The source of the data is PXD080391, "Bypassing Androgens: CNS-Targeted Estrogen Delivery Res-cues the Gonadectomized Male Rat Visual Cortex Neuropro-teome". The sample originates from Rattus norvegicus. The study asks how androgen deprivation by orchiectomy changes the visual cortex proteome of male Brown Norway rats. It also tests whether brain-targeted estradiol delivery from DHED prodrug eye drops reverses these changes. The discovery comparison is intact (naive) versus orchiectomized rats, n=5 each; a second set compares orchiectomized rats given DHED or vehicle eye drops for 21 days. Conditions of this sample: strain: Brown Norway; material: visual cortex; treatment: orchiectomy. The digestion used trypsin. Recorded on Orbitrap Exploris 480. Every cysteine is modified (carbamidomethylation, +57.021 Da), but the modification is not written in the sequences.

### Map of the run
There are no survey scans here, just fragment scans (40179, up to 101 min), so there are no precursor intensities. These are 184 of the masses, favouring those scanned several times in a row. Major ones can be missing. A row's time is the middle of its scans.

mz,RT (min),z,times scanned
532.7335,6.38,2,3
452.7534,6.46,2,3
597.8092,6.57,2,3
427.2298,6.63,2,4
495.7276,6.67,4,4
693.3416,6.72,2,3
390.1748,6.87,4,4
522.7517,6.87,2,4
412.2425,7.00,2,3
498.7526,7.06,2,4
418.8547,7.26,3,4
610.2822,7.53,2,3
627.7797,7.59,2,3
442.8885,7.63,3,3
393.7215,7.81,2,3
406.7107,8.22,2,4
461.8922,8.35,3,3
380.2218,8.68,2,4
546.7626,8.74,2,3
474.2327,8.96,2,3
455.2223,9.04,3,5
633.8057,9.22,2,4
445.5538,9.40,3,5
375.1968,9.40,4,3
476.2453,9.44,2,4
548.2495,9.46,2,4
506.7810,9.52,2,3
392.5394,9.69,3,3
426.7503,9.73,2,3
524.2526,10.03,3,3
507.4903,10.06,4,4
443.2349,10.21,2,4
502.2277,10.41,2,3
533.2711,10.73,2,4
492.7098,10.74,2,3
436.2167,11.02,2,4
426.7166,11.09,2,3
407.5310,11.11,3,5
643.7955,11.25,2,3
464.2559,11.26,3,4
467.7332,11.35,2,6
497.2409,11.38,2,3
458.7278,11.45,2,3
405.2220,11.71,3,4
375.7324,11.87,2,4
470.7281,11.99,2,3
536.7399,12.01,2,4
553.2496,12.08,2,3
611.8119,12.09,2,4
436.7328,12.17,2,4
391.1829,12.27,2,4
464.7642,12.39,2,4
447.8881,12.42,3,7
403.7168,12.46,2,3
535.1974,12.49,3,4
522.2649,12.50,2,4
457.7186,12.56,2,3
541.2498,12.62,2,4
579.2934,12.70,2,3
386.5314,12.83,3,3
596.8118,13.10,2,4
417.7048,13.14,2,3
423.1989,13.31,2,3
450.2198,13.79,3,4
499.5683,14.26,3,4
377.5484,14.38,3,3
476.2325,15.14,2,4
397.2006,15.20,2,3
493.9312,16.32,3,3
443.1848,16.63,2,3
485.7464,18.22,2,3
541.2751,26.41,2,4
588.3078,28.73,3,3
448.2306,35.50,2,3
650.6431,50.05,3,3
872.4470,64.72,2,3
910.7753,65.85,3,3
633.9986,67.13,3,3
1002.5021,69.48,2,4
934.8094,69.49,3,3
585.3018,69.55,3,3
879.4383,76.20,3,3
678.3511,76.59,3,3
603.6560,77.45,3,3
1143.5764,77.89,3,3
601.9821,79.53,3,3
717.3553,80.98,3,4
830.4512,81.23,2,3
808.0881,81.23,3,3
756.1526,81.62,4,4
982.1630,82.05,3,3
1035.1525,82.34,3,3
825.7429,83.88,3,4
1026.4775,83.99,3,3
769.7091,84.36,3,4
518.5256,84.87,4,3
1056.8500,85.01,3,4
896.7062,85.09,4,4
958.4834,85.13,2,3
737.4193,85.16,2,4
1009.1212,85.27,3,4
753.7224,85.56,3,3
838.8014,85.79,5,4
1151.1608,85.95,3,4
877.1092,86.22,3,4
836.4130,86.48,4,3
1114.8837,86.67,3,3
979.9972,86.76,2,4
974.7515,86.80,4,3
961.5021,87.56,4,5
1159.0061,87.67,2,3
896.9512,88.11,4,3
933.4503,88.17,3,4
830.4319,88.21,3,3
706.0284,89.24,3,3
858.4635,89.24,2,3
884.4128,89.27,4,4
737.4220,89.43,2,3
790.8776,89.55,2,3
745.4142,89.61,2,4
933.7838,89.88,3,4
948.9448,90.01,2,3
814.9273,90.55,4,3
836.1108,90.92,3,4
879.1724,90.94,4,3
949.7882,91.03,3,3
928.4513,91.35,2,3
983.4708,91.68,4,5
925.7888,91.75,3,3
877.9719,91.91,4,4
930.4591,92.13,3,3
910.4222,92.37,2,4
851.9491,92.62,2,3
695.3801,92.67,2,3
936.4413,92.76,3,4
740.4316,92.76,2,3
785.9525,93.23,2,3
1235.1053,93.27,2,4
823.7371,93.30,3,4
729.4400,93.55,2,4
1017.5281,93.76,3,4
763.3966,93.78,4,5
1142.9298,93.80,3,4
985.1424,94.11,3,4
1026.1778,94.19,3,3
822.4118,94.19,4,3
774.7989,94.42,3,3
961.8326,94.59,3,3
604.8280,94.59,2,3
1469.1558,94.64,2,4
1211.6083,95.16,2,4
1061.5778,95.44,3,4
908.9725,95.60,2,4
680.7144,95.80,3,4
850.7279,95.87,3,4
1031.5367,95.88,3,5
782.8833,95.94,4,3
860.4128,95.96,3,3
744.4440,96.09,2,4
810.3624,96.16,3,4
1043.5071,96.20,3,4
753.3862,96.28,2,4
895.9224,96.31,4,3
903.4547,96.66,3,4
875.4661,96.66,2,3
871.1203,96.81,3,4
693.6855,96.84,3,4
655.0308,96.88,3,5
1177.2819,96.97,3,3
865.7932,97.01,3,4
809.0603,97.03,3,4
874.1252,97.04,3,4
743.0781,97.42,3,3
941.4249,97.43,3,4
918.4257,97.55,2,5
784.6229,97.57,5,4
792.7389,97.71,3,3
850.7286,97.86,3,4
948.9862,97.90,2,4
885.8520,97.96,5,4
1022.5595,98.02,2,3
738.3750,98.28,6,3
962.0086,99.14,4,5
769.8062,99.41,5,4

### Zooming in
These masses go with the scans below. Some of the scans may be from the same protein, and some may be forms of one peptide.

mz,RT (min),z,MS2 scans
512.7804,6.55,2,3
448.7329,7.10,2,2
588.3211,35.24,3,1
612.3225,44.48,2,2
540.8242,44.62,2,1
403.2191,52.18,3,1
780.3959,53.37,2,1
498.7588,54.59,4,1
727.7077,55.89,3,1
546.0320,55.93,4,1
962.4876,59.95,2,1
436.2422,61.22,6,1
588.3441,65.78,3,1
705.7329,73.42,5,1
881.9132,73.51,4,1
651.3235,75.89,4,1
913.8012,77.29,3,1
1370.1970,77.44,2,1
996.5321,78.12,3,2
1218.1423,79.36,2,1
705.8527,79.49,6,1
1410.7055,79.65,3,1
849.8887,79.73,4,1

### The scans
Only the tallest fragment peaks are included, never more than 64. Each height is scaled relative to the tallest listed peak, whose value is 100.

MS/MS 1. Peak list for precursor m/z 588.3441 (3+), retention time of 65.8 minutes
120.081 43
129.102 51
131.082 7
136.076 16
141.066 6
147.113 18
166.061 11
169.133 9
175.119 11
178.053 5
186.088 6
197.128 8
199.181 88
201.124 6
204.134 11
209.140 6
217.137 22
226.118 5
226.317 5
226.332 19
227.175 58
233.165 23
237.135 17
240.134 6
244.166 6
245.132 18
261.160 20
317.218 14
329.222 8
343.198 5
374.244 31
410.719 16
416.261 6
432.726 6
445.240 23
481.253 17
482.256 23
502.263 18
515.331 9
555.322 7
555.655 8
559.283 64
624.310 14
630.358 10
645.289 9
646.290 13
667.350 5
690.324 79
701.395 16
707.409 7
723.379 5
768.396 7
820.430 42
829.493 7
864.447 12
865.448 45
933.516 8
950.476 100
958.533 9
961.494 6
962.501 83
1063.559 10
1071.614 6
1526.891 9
Likeliest peptide: VHLTQLLEKADVIAGR (prob. 0.90)
Protein: Phytanoyl-CoA hydroxylase-interacting protein-like (Phyhipl, Q6AYN4)
Marked peaks: y1+ 175.119, y4+ 416.261, y5+ 515.331, y6+ 630.358, y7+ 701.395, y8+ 829.493, y9+ 958.533, y10+ 1071.614, y13++ 707.409, y14+ 1526.891, y15+++ 555.322, b2+ 237.135, a2+ 209.140, y15+++ isotope 555.655
Probable second peptide in the scan: IIFLMGGPGSGK, charge 2, m/z 588.83; its peaks: y1+ 147.113, y2+ 204.134, b2+ 227.175, b3+ 374.244, y5+ 445.240, y6+ 502.263, y7+ 559.283, y8+ 690.324, y10+ 950.476, y11+ 1063.559

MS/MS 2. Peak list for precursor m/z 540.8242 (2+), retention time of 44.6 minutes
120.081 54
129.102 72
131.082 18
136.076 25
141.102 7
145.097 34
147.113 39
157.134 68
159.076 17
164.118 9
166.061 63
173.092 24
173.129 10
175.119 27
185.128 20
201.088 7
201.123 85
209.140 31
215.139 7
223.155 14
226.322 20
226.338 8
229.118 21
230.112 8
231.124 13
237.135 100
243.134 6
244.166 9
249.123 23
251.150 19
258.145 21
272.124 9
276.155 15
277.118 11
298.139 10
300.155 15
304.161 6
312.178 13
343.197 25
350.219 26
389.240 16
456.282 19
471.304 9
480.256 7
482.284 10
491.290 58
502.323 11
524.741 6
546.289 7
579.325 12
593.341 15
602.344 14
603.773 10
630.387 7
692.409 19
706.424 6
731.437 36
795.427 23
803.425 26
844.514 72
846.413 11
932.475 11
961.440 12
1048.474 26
Relative to scan 1, this peptide measures about 682.38 Da lighter. Shared peaks include scan 1's b2+. Moved by the same mass: scan 1's y8+ to 147.113 (y1+ here), y9+ to 276.155 (y2+ here), y10+ to 389.240 (y3+ here), y14+ to 844.514 (y7+ here).
Likeliest peptide: VHLTQLLEK (prob. 0.99)
Protein: Phytanoyl-CoA hydroxylase-interacting protein-like (Phyhipl, Q6AYN4)
Marked peaks: y1+ 147.113, y2+ 276.155, y3+ 389.240, y4+ 502.323, y5+ 630.387, y6+ 731.437, y7+ 844.514, y8++ 491.290, b2+ 237.135, b3+ 350.219, b5+ 579.325, b6+ 692.409, y1-H2O+ 129.102, y2-H2O+ 258.145, y8-H2O++ 482.284, a2+ 209.140, LTQ internal 343.197, LTQL internal 456.282, HLTQ internal 480.256
Probable second peptide in the scan: ALDISASDDEMARPK, charge 3, m/z 540.26; its peaks: b2+ 185.128, y2+ 244.166, b3+ 300.155, y4+ 471.304, y5+ 602.344, y7+ 846.413, y8+ 961.440, y9+ 1048.474

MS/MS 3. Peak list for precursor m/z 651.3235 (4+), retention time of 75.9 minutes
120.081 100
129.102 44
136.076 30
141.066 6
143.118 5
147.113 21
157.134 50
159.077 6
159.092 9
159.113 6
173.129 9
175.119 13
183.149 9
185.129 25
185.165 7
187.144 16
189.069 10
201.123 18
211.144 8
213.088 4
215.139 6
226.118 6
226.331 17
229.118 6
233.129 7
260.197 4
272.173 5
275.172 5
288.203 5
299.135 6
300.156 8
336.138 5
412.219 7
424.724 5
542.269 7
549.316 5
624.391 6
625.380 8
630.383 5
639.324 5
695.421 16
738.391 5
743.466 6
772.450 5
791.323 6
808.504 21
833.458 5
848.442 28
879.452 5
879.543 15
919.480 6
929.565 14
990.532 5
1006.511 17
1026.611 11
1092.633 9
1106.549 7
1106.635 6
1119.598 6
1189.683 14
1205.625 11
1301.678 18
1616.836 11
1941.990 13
Likeliest peptide: LADIDKDGM[Oxidation]LDDEEFALANHLIK (prob. 0.90)
Protein: EH domain-containing protein 3 (Ehd3, Q8R491)
Marked peaks: y1+ 147.113, y2+ 260.197, y3++ 187.144, y6+ 695.421, y7+ 808.504, y8+ 879.543, y9+ 1026.611, b2+ 185.129, b3+ 300.156, y1-H2O+ 129.102, a2+ 157.134, F immonium 120.081
Probable second peptide in the scan: LPYSVLLEIQK, charge 2, m/z 651.89; its peaks: b2+ 211.144, y2+ 275.172, y5+ 630.383, y6+ 743.466, y8+ 929.565, y9+ 1092.633, y10+ 1189.683

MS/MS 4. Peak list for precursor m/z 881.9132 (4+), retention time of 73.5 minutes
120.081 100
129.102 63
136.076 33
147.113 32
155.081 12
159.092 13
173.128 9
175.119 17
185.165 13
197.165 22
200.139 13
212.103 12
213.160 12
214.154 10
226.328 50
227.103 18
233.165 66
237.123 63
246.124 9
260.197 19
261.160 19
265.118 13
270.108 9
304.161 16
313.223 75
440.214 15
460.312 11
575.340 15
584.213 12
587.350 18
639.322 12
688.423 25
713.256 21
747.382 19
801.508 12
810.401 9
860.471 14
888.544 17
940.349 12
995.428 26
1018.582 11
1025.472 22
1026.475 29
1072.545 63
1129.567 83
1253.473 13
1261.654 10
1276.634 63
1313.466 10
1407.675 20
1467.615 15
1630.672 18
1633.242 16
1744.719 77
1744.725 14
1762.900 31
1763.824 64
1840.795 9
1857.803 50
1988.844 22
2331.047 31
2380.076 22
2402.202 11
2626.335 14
Likeliest peptide: LFPGGLDQKDMHGDSEYNIMFGPDICGPGTKK (prob. 0.90)
Protein: Calreticulin (Calr, P18418)
Marked peaks: y1+ 147.113, y6+ 587.350, y7+ 747.382, y8+ 860.471, y10+ 1072.545, y11+ 1129.567, y12+ 1276.634, y13+ 1407.675, b2+ 261.160, y1-H2O+ 129.102, a2+ 233.165, PGG internal 212.103, GPD internal 270.108, PGGLD internal 440.214, F immonium 120.081, Y immonium 136.076
Probable second peptide in the scan: KAIPPGCGDEPEEEDESILDTVIK, charge 3, m/z 881.09; its peaks: b2+ 200.139, y2+ 260.197, b3+ 313.223, y4+ 460.312, y5+ 575.340, y6+ 688.423, y7+ 801.508, y8+ 888.544, b10+ 1025.472, y11+ 1261.654

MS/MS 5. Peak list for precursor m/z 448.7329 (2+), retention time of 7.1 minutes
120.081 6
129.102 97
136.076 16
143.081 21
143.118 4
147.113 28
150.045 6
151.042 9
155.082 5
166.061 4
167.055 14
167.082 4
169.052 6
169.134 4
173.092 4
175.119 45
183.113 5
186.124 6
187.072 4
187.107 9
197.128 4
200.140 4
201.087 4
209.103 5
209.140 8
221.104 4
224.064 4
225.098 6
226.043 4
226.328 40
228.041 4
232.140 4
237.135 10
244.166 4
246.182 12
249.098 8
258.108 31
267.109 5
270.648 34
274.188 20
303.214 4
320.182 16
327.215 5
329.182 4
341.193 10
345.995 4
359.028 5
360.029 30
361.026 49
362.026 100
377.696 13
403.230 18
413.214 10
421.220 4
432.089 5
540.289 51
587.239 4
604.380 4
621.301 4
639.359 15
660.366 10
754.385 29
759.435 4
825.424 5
Likeliest peptide: AADVHEVR (prob. 0.99)
Protein: Pyruvate kinase PKM (Pkm, P11980)
Marked peaks: y1+ 175.119, y2+ 274.188, y3+ 403.230, y4+ 540.289, y4++ 270.648, y5+ 639.359, y5++ 320.182, y6+ 754.385, y6++ 377.696, y7+ 825.424, y7++ 413.214, b2+ 143.081, b3+ 258.108

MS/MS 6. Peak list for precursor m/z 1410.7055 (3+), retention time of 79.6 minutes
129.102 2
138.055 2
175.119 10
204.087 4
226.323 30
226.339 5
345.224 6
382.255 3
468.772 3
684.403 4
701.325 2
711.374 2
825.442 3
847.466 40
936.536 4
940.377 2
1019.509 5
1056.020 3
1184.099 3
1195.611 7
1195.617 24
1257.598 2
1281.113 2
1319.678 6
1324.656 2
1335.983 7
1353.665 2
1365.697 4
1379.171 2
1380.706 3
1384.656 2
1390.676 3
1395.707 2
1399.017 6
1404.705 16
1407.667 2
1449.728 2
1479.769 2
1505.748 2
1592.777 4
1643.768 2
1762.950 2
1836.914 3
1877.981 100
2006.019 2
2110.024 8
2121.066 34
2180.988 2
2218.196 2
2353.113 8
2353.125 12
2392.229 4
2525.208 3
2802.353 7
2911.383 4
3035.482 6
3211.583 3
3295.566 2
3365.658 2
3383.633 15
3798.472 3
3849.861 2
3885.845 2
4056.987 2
Likeliest peptide: KPRPTRAEGSDVANAVLDGADCIMLSGETAKGDYPLEAVR (prob. 0.99)
Protein: Pyruvate kinase PKM (Pkm, P11980)
Marked peaks: y1+ 175.119, y3+ 345.224, y6+ 684.403, y7+ 847.466, y9+ 1019.509, y14+ 1505.748, y15+ 1592.777, y17+ 1836.914, y19+ 2110.024, y22+ 2353.113, y29+ 3035.482, b3+ 382.255, b8+ 936.536, b8++ 468.772, b11+ 1195.617, b14+ 1479.769, b16++ 825.442, b17+ 1762.950, b18+ 1877.981, b20+ 2006.019, b21+ 2121.066, b24+ 2525.208, b28+ 2911.383, b31+ 3211.583, b33+ 3383.633, b37+ 3885.845, p-H2O+++ 1404.705

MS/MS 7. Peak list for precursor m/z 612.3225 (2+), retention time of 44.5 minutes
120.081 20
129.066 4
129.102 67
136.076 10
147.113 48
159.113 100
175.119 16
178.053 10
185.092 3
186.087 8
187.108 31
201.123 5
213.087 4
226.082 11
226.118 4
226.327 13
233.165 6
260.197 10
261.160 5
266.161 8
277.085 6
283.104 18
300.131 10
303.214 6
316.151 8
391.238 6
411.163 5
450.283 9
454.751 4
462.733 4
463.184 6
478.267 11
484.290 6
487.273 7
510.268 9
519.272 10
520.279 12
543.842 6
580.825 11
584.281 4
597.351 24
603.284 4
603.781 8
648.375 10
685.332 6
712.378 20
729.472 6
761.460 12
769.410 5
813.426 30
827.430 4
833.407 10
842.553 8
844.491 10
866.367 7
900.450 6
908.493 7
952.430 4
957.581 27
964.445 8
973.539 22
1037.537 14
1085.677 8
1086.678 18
Likeliest peptide: SVEM[Oxidation]LKEMIK (prob. 0.99)
Protein: Pyruvate kinase PKM (Pkm, P11980)
Marked peaks: y1+ 147.113, y2+ 260.197, y3+ 391.238, y4+ 520.279, y5+ 648.375, y6+ 761.460, y7+ 908.493, y7++ 454.751, y8+ 1037.537, y8++ 519.272, b2+ 187.108, b3+ 316.151, b4+ 463.184, b7+ 833.407, b8+ 964.445, y1-H2O+ 129.102, y7-CH4SO+ 844.491, y8-CH4SO+ 973.539, y8-CH4SO++ 487.273, y8-H2O++ 510.268, b7-CH4SO+ 769.410, b8-CH4SO+ 900.450, a2+ 159.113

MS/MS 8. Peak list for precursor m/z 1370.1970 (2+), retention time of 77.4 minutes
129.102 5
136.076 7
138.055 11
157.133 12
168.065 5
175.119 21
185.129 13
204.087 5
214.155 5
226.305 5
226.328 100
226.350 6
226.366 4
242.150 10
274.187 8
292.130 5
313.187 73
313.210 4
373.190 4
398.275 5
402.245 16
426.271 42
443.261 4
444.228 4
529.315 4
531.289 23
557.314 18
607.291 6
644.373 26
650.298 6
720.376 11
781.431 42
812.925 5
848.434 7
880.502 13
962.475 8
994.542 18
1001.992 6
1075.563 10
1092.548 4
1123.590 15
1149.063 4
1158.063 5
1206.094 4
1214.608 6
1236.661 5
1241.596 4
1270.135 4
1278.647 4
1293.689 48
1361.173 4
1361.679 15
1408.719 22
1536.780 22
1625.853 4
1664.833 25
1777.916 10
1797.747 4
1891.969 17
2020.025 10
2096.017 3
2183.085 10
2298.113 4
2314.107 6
Likeliest peptide: AIQIMYQNLQQDGLENVHLEQVR (prob. 0.99)
Protein: Carboxypeptidase Q (Cpq, Q6IRK9)
Marked peaks: y1+ 175.119, y2+ 274.187, y3+ 402.245, y4+ 531.289, y5+ 644.373, y6+ 781.431, y7+ 880.502, y8+ 994.542, y9+ 1123.590, y10+ 1236.661, y11+ 1293.689, y12+ 1408.719, y13+ 1536.780, y14+ 1664.833, y15+ 1777.916, y16+ 1891.969, y17+ 2020.025, y18+ 2183.085, y19+ 2314.107, b2+ 185.129, b3+ 313.187, b4+ 426.271, b5+ 557.314, b6+ 720.376, b7+ 848.434, b8+ 962.475, b9+ 1075.563, b18+ 2096.017, y17-NH3++ 1001.992, y19-NH3++ 1149.063, a2+ 157.133, a4+ 398.275, a5+ 529.315, p-NH3++ 1361.679, IQ-CO internal 214.155, IQ internal 242.150, YQ internal 292.130, QIM internal 373.190, Y immonium 136.076

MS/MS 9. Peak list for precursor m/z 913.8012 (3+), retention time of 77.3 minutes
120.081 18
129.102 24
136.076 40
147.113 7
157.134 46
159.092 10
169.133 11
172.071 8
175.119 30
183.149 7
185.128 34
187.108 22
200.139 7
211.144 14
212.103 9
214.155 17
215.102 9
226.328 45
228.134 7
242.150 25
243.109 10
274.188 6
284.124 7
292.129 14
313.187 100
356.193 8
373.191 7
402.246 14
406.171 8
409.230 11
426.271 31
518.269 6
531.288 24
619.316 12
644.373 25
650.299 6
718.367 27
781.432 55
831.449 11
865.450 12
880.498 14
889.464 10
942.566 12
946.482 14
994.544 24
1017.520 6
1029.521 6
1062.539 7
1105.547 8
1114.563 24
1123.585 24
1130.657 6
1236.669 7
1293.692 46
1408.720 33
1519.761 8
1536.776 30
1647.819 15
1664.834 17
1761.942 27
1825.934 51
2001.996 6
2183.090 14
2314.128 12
The same neutral mass as scan 8, at another charge and at about the same time. Shared peaks include scan 8's y9+, y10+, y11+, y12+, y13+, y14+, y18+ and y19+.
Likeliest peptide: AIQIMYQNLQQDGLENVHLEQVR (prob. 0.99)
Protein: Carboxypeptidase Q (Cpq, Q6IRK9)
Marked peaks: y1+ 175.119, y2+ 274.188, y3+ 402.246, y4+ 531.288, y5+ 644.373, y6+ 781.432, y7+ 880.498, y8+ 994.544, y9+ 1123.585, y10+ 1236.669, y11+ 1293.692, y12+ 1408.720, y13+ 1536.776, y14+ 1664.834, y15++ 889.464, y16++ 946.482, y18+ 2183.090, y19+ 2314.128, b2+ 185.128, b3+ 313.187, b4+ 426.271, y13-NH3+ 1519.761, y14-NH3+ 1647.819, y17-H2O+ 2001.996, a2+ 157.134, NL-CO internal 200.139, IQ-CO internal 214.155, NL internal 228.134, IQ internal 242.150, QN internal 243.109, YQ internal 292.129, QNL internal 356.193, QIM internal 373.191, YQN internal 406.171, Y immonium 136.076

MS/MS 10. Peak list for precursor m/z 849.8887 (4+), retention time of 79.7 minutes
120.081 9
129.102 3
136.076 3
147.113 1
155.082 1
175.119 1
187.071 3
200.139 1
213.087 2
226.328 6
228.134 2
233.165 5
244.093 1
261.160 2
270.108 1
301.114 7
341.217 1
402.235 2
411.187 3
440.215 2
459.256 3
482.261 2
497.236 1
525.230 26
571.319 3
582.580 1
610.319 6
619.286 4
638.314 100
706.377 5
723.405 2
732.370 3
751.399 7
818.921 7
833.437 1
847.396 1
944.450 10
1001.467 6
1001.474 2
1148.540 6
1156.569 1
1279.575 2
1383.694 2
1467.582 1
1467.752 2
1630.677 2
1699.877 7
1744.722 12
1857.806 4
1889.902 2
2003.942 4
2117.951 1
Compared with scan 4, the neutral mass is about 128.10 Da lighter. Recurring here: that scan's b2+ and y1+. Moved by the same mass: scan 4's y6+ to 459.256 (y5+ here), y7+ to 619.286 (y6+ here), y8+ to 732.370 (y7+ here), y10+ to 944.450 (y9+ here), y11+ to 1001.474 (y10+ here).
Likeliest peptide: LFPGGLDQKDMHGDSEYNIMFGPDICGPGTK (prob. 0.90)
Protein: Calreticulin (Calr, P18418)
Marked peaks: y1+ 147.113, y4+ 402.235, y5+ 459.256, y6+ 619.286, y7+ 732.370, y8+ 847.396, y9+ 944.450, y10+ 1001.474, y11+ 1148.540, y12+ 1279.575, b2+ 261.160, b19+ 2117.951, y1-H2O+ 129.102, a2+ 233.165, F immonium 120.081, Y immonium 136.076

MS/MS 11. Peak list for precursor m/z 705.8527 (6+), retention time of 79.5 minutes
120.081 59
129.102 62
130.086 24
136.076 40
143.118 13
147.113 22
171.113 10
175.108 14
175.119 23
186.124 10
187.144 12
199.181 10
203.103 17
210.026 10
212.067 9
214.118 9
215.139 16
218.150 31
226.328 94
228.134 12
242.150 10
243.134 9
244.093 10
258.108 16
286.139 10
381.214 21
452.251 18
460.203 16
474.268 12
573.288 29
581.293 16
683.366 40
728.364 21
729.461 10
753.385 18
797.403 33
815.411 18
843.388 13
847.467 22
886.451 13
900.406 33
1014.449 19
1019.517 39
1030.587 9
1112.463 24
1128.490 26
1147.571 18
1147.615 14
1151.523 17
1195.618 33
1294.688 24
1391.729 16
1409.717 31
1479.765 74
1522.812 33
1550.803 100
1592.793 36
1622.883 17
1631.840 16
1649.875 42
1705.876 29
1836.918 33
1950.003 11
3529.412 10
Same neutral mass as scan 6, in a different charge state and at about the same time. Recurring here: scan 6's b11+, b14+, y1+, y7+, y9+, y15+ and y17+.
Likeliest peptide: KPRPTRAEGSDVANAVLDGADCIMLSGETAKGDYPLEAVR (prob. 0.90)
Protein: Pyruvate kinase PKM (Pkm, P11980)
Marked peaks: y1+ 175.119, y4+ 474.268, y7+ 847.467, y9+ 1019.517, y10+ 1147.615, y14++ 753.385, y15+ 1592.793, y16+ 1705.876, y17+ 1836.918, y18+ 1950.003, b11+ 1195.618, b12+ 1294.688, b13++ 683.366, b14+ 1479.765, b15+ 1550.803, b16+ 1649.875, a15+ 1522.812, DGA internal 244.093, AEG internal 258.108, DVA internal 286.139, Y immonium 136.076

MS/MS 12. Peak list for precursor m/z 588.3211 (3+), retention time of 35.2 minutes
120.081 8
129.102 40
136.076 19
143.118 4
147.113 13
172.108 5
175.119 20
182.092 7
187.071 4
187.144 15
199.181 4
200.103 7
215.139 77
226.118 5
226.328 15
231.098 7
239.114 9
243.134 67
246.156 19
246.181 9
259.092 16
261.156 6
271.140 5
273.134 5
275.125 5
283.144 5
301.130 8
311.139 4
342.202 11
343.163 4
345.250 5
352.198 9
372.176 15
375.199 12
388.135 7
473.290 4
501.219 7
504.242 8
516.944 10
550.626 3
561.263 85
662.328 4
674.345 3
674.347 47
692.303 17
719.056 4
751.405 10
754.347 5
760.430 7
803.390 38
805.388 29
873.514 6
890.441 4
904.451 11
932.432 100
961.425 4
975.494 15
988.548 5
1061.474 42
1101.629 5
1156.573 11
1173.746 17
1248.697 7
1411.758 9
Likeliest peptide: ITHYFIDLNKKENK (prob. 0.99)
Protein: Phytanoyl-CoA hydroxylase-interacting protein-like (Phyhipl, Q6AYN4)
Marked peaks: y1+ 147.113, y2+ 261.156, y6+ 760.430, y7+ 873.514, y8+ 988.548, y9+ 1101.629, y10+ 1248.697, y11+ 1411.758, y12+++ 516.944, y13+++ 550.626, b2+ 215.139, b3+ 352.198, b5+ 662.328, b7+ 890.441, y1-H2O+ 129.102, a2+ 187.144, F immonium 120.081, Y immonium 136.076
Probable second peptide in the scan: IEEELGEEAR, charge 2, m/z 587.78; its peaks: y1+ 175.119, b2+ 243.134, y2+ 246.156, b3+ 372.176, y3+ 375.199, b4+ 501.219, y4+ 504.242, y5+ 561.263, y6+ 674.347, y7+ 803.390, y8+ 932.432, y9+ 1061.474

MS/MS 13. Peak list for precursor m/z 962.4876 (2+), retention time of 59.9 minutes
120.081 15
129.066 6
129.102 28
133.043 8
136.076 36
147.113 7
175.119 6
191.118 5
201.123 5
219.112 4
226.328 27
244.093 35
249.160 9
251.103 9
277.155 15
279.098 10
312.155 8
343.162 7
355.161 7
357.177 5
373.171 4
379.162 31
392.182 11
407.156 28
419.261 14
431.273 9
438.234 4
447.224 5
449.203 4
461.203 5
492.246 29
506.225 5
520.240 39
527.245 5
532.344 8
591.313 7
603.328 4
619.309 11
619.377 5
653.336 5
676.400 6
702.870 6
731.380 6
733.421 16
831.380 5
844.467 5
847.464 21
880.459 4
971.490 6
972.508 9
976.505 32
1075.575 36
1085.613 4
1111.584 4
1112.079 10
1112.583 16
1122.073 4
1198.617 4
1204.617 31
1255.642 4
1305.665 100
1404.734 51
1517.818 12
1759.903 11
Likeliest peptide: GADYLVTEVENGGSLGSKK (prob. 0.99)
Protein: Pyruvate kinase PKM (Pkm, P11980)
Marked peaks: y1+ 147.113, y4+ 419.261, y5+ 532.344, y6+ 619.377, y7+ 676.400, y8+ 733.421, y9+ 847.464, y10+ 976.505, y11+ 1075.575, y12+ 1204.617, y13+ 1305.665, y13++ 653.336, y14+ 1404.734, y14++ 702.870, y15+ 1517.818, b2+ 129.066, b3+ 244.093, b4+ 407.156, b5+ 520.240, b6+ 619.309, y1-H2O+ 129.102, a4+ 379.162, a5+ 492.246, a6+ 591.313, VT internal 201.123, YL-CO internal 249.160, DY-CO internal 251.103, YL internal 277.155, DY internal 279.098, VEN internal 343.162, DYL internal 392.182, Y immonium 136.076

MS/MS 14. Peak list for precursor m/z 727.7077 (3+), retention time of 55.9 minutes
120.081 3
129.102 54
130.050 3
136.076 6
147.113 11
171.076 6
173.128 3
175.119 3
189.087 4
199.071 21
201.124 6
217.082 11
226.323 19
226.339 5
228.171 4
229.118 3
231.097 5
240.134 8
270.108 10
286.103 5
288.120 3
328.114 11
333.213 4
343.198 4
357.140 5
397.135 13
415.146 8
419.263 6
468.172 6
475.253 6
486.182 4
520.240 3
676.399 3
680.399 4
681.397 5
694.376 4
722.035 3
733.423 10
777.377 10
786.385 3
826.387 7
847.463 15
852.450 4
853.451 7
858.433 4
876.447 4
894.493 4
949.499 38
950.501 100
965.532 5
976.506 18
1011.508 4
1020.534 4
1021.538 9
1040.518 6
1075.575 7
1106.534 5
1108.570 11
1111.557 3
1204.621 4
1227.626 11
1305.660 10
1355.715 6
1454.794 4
Compared with scan 13, this peptide measures about 257.14 Da heavier. Recurring here: that scan's y4+, y7+, y8+, y9+, y10+, y11+, y12+ and y13+. Shifted by that mass: that scan's b5+ to 777.377 (b7+ here), b6+ to 876.447 (b8+ here).
Likeliest peptide: EKGADYLVTEVENGGSLGSKK (prob. 0.99)
Protein: Pyruvate kinase PKM (Pkm, P11980)
Marked peaks: y1+ 147.113, y4+ 419.263, y7+ 676.399, y8+ 733.423, y9+ 847.463, y10+ 976.506, y11+ 1075.575, y12+ 1204.621, y13+ 1305.660, b7+ 777.377, b8+ 876.447, b10+ 1106.534, y1-H2O+ 129.102, b2-H2O+ 240.134, b8-H2O+ 858.433, p-NH3+++ 722.035, Y immonium 136.076
Probable second peptide in the scan: VKDFATVYVDAVK, charge 2, m/z 727.90; its peaks: b2+ 228.171, b3+ 343.198, y6+ 694.376, y8+ 894.493, y9+ 965.532, y11+ 1227.626, y12+ 1355.715

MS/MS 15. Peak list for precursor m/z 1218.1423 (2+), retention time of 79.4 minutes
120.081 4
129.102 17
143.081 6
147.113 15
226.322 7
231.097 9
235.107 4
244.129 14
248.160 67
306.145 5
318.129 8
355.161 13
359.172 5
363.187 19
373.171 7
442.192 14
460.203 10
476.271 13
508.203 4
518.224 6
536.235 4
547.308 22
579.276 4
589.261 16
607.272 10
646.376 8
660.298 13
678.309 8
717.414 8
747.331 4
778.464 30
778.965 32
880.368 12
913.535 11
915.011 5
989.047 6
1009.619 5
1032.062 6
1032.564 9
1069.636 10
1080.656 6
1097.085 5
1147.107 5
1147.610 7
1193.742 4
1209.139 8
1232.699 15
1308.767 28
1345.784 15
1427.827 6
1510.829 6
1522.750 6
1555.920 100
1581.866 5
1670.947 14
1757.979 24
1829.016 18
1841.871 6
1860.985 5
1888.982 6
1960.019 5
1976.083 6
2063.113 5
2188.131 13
Likeliest peptide: AATESFASDPILYRPVAVALDTK (prob. 0.99)
Protein: Pyruvate kinase PKM (Pkm, P11980)
Marked peaks: y1+ 147.113, y2+ 248.160, y3+ 363.187, y4+ 476.271, y5+ 547.308, y6+ 646.376, y7+ 717.414, y9+ 913.535, y10+ 1069.636, y11+ 1232.699, y12+ 1345.784, y14+ 1555.920, y14++ 778.464, y15+ 1670.947, y16+ 1757.979, y17+ 1829.016, y17++ 915.011, y18+ 1976.083, y19+ 2063.113, y19++ 1032.062, y21++ 1147.107, b2+ 143.081, b3+ 244.129, b4+ 373.171, b5+ 460.203, b6+ 607.272, b7+ 678.309, b9+ 880.368, b14+ 1522.750, b18+ 1888.982, b19+ 1960.019, b21+ 2188.131, y1-H2O+ 129.102, b4-H2O+ 355.161, b5-H2O+ 442.192, b6-H2O+ 589.261, b7-H2O+ 660.298, b8-H2O+ 747.331, a6+ 579.276, a18+ 1860.985, p-H2O++ 1209.139, TE internal 231.097, SF internal 235.107, SFA internal 306.145, TES internal 318.129, F immonium 120.081, y14++ isotope 778.965, y19++ isotope 1032.564, y21++ isotope 1147.610

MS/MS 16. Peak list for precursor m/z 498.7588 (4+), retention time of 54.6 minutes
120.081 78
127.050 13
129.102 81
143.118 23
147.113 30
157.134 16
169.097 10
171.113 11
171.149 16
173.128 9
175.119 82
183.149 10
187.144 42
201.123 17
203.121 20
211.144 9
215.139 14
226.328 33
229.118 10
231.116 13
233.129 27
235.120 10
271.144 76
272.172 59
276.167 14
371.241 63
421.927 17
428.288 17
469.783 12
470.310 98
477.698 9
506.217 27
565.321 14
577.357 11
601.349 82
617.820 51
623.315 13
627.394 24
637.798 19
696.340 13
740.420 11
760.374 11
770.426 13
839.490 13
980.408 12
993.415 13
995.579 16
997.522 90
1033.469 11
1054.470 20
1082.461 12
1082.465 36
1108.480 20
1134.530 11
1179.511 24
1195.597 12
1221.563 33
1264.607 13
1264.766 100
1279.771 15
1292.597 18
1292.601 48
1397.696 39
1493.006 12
Likeliest peptide: IPHWERGEESAVMVVPR (prob. 0.99)
Protein: Carboxypeptidase Q (Cpq, Q6IRK9)
Marked peaks: y1+ 175.119, y2+ 272.172, y3+ 371.241, y4+ 470.310, y5+ 601.349, b2+ 211.144, b9+ 1134.530, b10+ 1221.563, b11+ 1292.601, b12++ 696.340, b11-H2O++ 637.798, a2+ 183.149, a11+ 1264.607

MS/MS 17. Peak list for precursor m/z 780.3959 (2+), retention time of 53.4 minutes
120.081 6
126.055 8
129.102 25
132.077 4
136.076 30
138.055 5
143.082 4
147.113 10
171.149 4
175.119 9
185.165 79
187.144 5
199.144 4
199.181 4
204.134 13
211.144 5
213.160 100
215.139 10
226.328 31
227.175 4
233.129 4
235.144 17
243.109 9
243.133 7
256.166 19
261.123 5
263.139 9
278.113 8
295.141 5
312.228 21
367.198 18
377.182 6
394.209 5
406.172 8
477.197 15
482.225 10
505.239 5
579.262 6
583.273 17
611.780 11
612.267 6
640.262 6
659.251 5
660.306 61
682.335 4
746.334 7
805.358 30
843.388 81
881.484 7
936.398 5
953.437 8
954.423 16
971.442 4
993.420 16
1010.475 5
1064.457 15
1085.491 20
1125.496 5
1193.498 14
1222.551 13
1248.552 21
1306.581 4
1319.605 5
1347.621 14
Likeliest peptide: IVVYNQPYTDYGK (prob. 0.90)
Protein: Carboxypeptidase Q (Cpq, Q6IRK9)
Marked peaks: y1+ 147.113, y2+ 204.134, y3+ 367.198, y4+ 482.225, y5+ 583.273, y6+ 746.334, y7+ 843.388, y8+ 971.442, y9+ 1085.491, y10+ 1248.552, y11+ 1347.621, b2+ 213.160, b3+ 312.228, y1-H2O+ 129.102, y8-H2O+ 953.437, y8-NH3+ 954.423, a2+ 185.165, VV-CO internal 171.149, VV internal 199.144, PY-CO internal 233.129, VY-CO internal 235.144, NQ internal 243.109, PY internal 261.123, VY internal 263.139, YN internal 278.113, VYN internal 377.182, YNQ internal 406.172, PYTD internal 477.197, VYNQ internal 505.239, PYTDY internal 640.262, Y immonium 136.076
Probable second peptide in the scan: ELPPDQAEYCIAR, charge 2, m/z 781.37; its peaks: y1+ 175.119, b2+ 243.133, y5+ 682.335, y8+ 1010.475, y9+ 1125.496, y10+ 1222.551, y11+ 1319.605

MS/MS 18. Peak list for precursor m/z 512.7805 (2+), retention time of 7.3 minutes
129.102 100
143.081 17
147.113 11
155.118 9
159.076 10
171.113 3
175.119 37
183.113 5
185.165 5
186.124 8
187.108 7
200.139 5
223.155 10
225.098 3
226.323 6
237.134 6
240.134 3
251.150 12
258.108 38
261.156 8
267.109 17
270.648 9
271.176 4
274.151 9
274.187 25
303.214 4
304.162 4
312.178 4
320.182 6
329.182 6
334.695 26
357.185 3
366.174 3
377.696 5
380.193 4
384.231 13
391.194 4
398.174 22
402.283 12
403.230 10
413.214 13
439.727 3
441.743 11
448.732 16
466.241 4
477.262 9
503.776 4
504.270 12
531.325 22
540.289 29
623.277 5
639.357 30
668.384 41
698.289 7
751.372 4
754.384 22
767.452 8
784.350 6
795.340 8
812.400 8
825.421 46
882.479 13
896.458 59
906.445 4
Against scan 5, this peptide measures about 128.10 Da heavier. Recurring here: scan 5's y4+, y4++, y5+, y5++, y6+, y6++, y7+ and y7++. Shifted by that mass: that scan's b2+ to 271.176 (b3+ here).
Likeliest peptide: KAADVHEVR (prob. 0.99)
Protein: Pyruvate kinase PKM (Pkm, P11980)
Marked peaks: y1+ 175.119, y2+ 274.187, y3+ 403.230, y4+ 540.289, y4++ 270.648, y5+ 639.357, y5++ 320.182, y6+ 754.384, y6++ 377.696, y7+ 825.421, y7++ 413.214, y8+ 896.458, y8++ 448.732, b2+ 200.139, b3+ 271.176, b7+ 751.372, y8-H2O++ 439.727, b2-NH3+ 183.113, p-H2O++ 503.776, p-NH3++ 504.270, AAD internal 258.108, VHE internal 366.174

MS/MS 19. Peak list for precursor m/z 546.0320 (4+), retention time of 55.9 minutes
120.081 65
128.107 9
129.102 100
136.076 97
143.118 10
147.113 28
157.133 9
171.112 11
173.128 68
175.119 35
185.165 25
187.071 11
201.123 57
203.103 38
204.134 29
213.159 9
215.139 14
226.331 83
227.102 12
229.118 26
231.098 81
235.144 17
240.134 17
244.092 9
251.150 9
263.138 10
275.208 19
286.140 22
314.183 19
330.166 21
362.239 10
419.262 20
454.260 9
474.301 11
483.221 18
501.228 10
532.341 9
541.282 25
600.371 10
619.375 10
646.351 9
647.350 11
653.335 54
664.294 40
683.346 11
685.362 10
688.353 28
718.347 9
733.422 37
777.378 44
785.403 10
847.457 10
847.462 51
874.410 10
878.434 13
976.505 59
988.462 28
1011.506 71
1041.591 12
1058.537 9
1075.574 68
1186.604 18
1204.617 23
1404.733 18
Same neutral mass as scan 14, at another charge and at about the same time. Recurring here: scan 14's b7+, y1+, y4+, y8+, y9+, y10+, y11+ and y12+.
Likeliest peptide: EKGADYLVTEVENGGSLGSKK (prob. 0.99)
Protein: Pyruvate kinase PKM (Pkm, P11980)
Marked peaks: y1+ 147.113, y2+ 275.208, y3+ 362.239, y4+ 419.262, y5+ 532.341, y6+ 619.375, y8+ 733.422, y9+ 847.462, y10+ 976.505, y11+ 1075.574, y12+ 1204.617, y13++ 653.335, y14+ 1404.733, b5+ 501.228, b6+ 664.294, b7+ 777.378, y1-H2O+ 129.102, y12-H2O+ 1186.604, b2-H2O+ 240.134, b5-H2O+ 483.221, GAD internal 244.092, VTE internal 330.166, Y immonium 136.076

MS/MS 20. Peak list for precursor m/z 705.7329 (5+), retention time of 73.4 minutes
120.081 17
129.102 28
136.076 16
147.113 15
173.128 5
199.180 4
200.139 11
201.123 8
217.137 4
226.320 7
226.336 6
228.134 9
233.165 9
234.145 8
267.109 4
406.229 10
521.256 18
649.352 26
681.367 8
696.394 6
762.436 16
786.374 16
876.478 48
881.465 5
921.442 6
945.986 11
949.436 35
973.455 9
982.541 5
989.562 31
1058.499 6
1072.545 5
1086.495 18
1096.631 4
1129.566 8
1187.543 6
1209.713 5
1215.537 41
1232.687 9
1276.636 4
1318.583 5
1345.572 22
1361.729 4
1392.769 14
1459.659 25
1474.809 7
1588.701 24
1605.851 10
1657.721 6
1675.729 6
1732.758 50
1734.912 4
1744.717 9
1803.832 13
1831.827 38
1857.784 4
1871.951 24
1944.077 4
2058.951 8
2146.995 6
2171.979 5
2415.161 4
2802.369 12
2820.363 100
Same neutral mass as scan 4, at another charge and at about the same time. The peaks in common include that scan's y1+, y10+, y11+ and y12+.
Likeliest peptide: LFPGGLDQKDMHGDSEYNIMFGPDICGPGTKK (prob. 0.60); alternatively another sequence or form (prob. 0.40)
Protein: Calreticulin (Calr, P18418), if the peptide is right
Marked peaks: y1+ 147.113, y10+ 1072.545, y11+ 1129.566, y12+ 1276.636, y1-H2O+ 129.102, a2+ 233.165, F immonium 120.081, Y immonium 136.076
Probable second peptide in the scan: TREGNDLYHEMIESGVINLKDATSK, charge 4, m/z 705.85; its peaks: y2+ 234.145, y4+ 406.229, y5+ 521.256, y6+ 649.352, y7+ 762.436, b7+ 786.374, y8+ 876.478, b8+ 949.436, y9+ 989.562, b9+ 1086.495, b10+ 1215.537, y12+ 1232.687, y13+ 1361.729, b12+ 1459.659, y14+ 1474.809, b13+ 1588.701, y15+ 1605.851, b14+ 1675.729, b15+ 1732.758, b16+ 1831.827, y17+ 1871.951, b18+ 2058.951, b21+ 2415.161

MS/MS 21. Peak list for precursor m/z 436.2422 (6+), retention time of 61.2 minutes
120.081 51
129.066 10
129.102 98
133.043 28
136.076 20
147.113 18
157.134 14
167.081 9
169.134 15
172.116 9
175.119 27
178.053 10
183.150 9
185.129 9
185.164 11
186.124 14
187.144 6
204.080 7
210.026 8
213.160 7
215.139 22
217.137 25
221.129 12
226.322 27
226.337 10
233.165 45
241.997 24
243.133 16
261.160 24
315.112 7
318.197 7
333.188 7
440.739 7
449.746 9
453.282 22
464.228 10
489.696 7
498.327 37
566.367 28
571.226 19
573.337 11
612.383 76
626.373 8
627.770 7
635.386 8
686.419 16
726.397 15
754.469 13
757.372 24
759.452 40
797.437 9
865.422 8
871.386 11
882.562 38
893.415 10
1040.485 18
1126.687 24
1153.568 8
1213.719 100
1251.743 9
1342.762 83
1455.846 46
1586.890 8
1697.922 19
Likeliest peptide: AGKPVICATQMLESMIKKPRPTR (prob. 0.99)
Protein: Pyruvate kinase PKM (Pkm, P11980)
Marked peaks: y1+ 175.119, y5+ 626.373, y6+ 754.469, y7+ 882.562, y8++ 498.327, y9+ 1126.687, y10+ 1213.719, y11+ 1342.762, y12+ 1455.846, y13+ 1586.890, b2+ 129.066, b5+ 453.282, b6+ 566.367, b7+ 726.397, b8+ 797.437, b9++ 449.746, y14-NH3+ 1697.922, b3-H2O++ 120.081, b9-H2O++ 440.739, VI-CO internal 185.164, GK internal 186.124, VI internal 213.160, LE-CO internal 215.139, LE internal 243.133, C(cam) immonium 133.043

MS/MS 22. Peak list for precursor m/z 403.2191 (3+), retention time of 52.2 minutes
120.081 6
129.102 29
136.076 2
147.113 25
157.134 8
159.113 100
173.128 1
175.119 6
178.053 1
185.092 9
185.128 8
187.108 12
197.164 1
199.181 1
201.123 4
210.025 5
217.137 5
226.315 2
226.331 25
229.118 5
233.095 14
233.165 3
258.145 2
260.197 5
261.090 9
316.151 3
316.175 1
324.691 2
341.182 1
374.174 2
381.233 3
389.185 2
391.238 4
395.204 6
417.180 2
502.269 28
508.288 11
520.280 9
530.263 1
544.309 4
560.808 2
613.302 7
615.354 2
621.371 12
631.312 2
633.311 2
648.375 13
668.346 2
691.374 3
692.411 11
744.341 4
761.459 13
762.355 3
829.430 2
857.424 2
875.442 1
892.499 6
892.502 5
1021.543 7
Compared with scan 7, this peptide measures about 15.99 Da lighter. Recurring here: scan 7's b2+, b3+, y1+, y2+, y3+, y4+, y5+ and y6+. Shifted by that mass: that scan's y7+ to 892.499, y8+ to 1021.543.
Likeliest peptide: SVEMLKEMIK (prob. 0.99)
Protein: Pyruvate kinase PKM (Pkm, P11980)
Marked peaks: y1+ 147.113, y2+ 260.197, y3+ 391.238, y4+ 520.280, y5+ 648.375, y5++ 324.691, y6+ 761.459, y6++ 381.233, y7+ 892.499, y8+ 1021.543, y9++ 560.808, b2+ 187.108, b3+ 316.151, y1-H2O+ 129.102, y4-H2O+ 502.269, y5-NH3++ 316.175, a2+ 159.113, VE-CO internal 201.123, VE internal 229.118, EM-CO internal 233.095, KE internal 258.145, EM internal 261.090, EML internal 374.174, KEM internal 389.185
Probable second peptide in the scan: LAILGYR, charge 2, m/z 403.25; its peaks: y1+ 175.119, b2+ 185.128, y3+ 395.204, y4+ 508.288, y5+ 621.371, y6+ 692.411

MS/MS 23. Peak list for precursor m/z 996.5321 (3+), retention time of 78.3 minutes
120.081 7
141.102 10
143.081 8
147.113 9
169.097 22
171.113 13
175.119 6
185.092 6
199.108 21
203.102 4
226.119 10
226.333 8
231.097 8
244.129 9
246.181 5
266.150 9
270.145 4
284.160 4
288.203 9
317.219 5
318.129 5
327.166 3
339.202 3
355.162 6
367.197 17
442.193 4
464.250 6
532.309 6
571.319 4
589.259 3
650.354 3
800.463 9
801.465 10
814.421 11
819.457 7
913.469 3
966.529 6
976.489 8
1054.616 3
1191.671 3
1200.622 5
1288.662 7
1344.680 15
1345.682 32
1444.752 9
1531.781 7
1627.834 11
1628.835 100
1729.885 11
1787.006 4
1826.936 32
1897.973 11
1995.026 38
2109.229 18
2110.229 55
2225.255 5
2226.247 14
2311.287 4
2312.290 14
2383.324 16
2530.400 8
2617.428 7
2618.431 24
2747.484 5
Relative to scan 15, this peptide measures about 552.30 Da heavier. The peaks in common include scan 15's b2+ and b3+. Moved by the same mass, divided by the ion's charge: scan 15's y2+ to 800.463 (y7+ here), y14++ to 1054.616 (y19++ here).
Likeliest peptide: AATESFASDPILYRPVAVALDTKGPEIR (prob. 0.90)
Protein: Pyruvate kinase PKM (Pkm, P11980)
Marked peaks: y1+ 175.119, y2+ 288.203, y5+ 571.319, y7+ 800.463, y19++ 1054.616, b2+ 143.081, b3+ 244.129, b3-H2O+ 226.119, b4-H2O+ 355.162, b5-H2O+ 442.193, b6-H2O+ 589.259, b23-NH3++ 1200.622, F immonium 120.081

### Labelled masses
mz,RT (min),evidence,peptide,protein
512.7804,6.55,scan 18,KAADVHEVR,Pkm
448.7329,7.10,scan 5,AADVHEVR,Pkm
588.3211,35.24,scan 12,ITHYFIDLNKKENK,Phyhipl
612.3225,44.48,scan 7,SVEM[Oxidation]LKEMIK,Pkm
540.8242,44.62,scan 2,VHLTQLLEK,Phyhipl
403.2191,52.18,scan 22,SVEMLKEMIK,Pkm
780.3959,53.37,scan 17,IVVYNQPYTDYGK,Cpq
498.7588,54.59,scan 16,IPHWERGEESAVMVVPR,Cpq
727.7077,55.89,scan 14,EKGADYLVTEVENGGSLGSKK,Pkm
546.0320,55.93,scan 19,EKGADYLVTEVENGGSLGSKK,Pkm
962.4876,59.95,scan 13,GADYLVTEVENGGSLGSKK,Pkm
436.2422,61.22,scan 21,AGKPVICATQMLESMIKKPRPTR,Pkm
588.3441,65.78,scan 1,VHLTQLLEKADVIAGR,Phyhipl
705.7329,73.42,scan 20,LFPGGLDQKDMHGDSEYNIMFGPDICGPGTKK (uncertain),"Calr, if the peptide is right"
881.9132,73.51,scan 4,LFPGGLDQKDMHGDSEYNIMFGPDICGPGTKK,Calr
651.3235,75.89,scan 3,LADIDKDGM[Oxidation]LDDEEFALANHLIK,Ehd3
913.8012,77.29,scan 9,AIQIMYQNLQQDGLENVHLEQVR,Cpq
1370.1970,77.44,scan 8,AIQIMYQNLQQDGLENVHLEQVR,Cpq
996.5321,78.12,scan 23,AATESFASDPILYRPVAVALDTKGPEIR,Pkm
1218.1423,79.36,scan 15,AATESFASDPILYRPVAVALDTK,Pkm
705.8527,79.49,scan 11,KPRPTRAEGSDVANAVLDGADCIMLSGETAKGDYPLEAVR,Pkm
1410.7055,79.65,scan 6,KPRPTRAEGSDVANAVLDGADCIMLSGETAKGDYPLEAVR,Pkm
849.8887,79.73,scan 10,LFPGGLDQKDMHGDSEYNIMFGPDICGPGTK,Calr

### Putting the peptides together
- Scans 1, 2 and 12: 3 peptides of Phytanoyl-CoA hydroxylase-interacting protein-like (Phyhipl, Q6AYN4). These scans cover residues 79-92 and 163-178 of its 375 residues.
- Scans 4 and 10: 2 peptides of Calreticulin (Calr, P18418). These scans cover residues 112-143 of its 416 residues. Scan 20 may belong here too.
- Scans 5, 6, 7, 11, 13, 14, 15, 18, 19, 21, 22 and 23: 9 peptides of Pyruvate kinase PKM (Pkm, P11980). These scans cover residues 57-66, 93-120, 187-207, 247-255 and 320-376 of its 531 residues.
- Scans 8, 9, 16 and 17: 3 peptides of Carboxypeptidase Q (Cpq, Q6IRK9). These scans cover residues 87-126 and 170-182 of its 472 residues.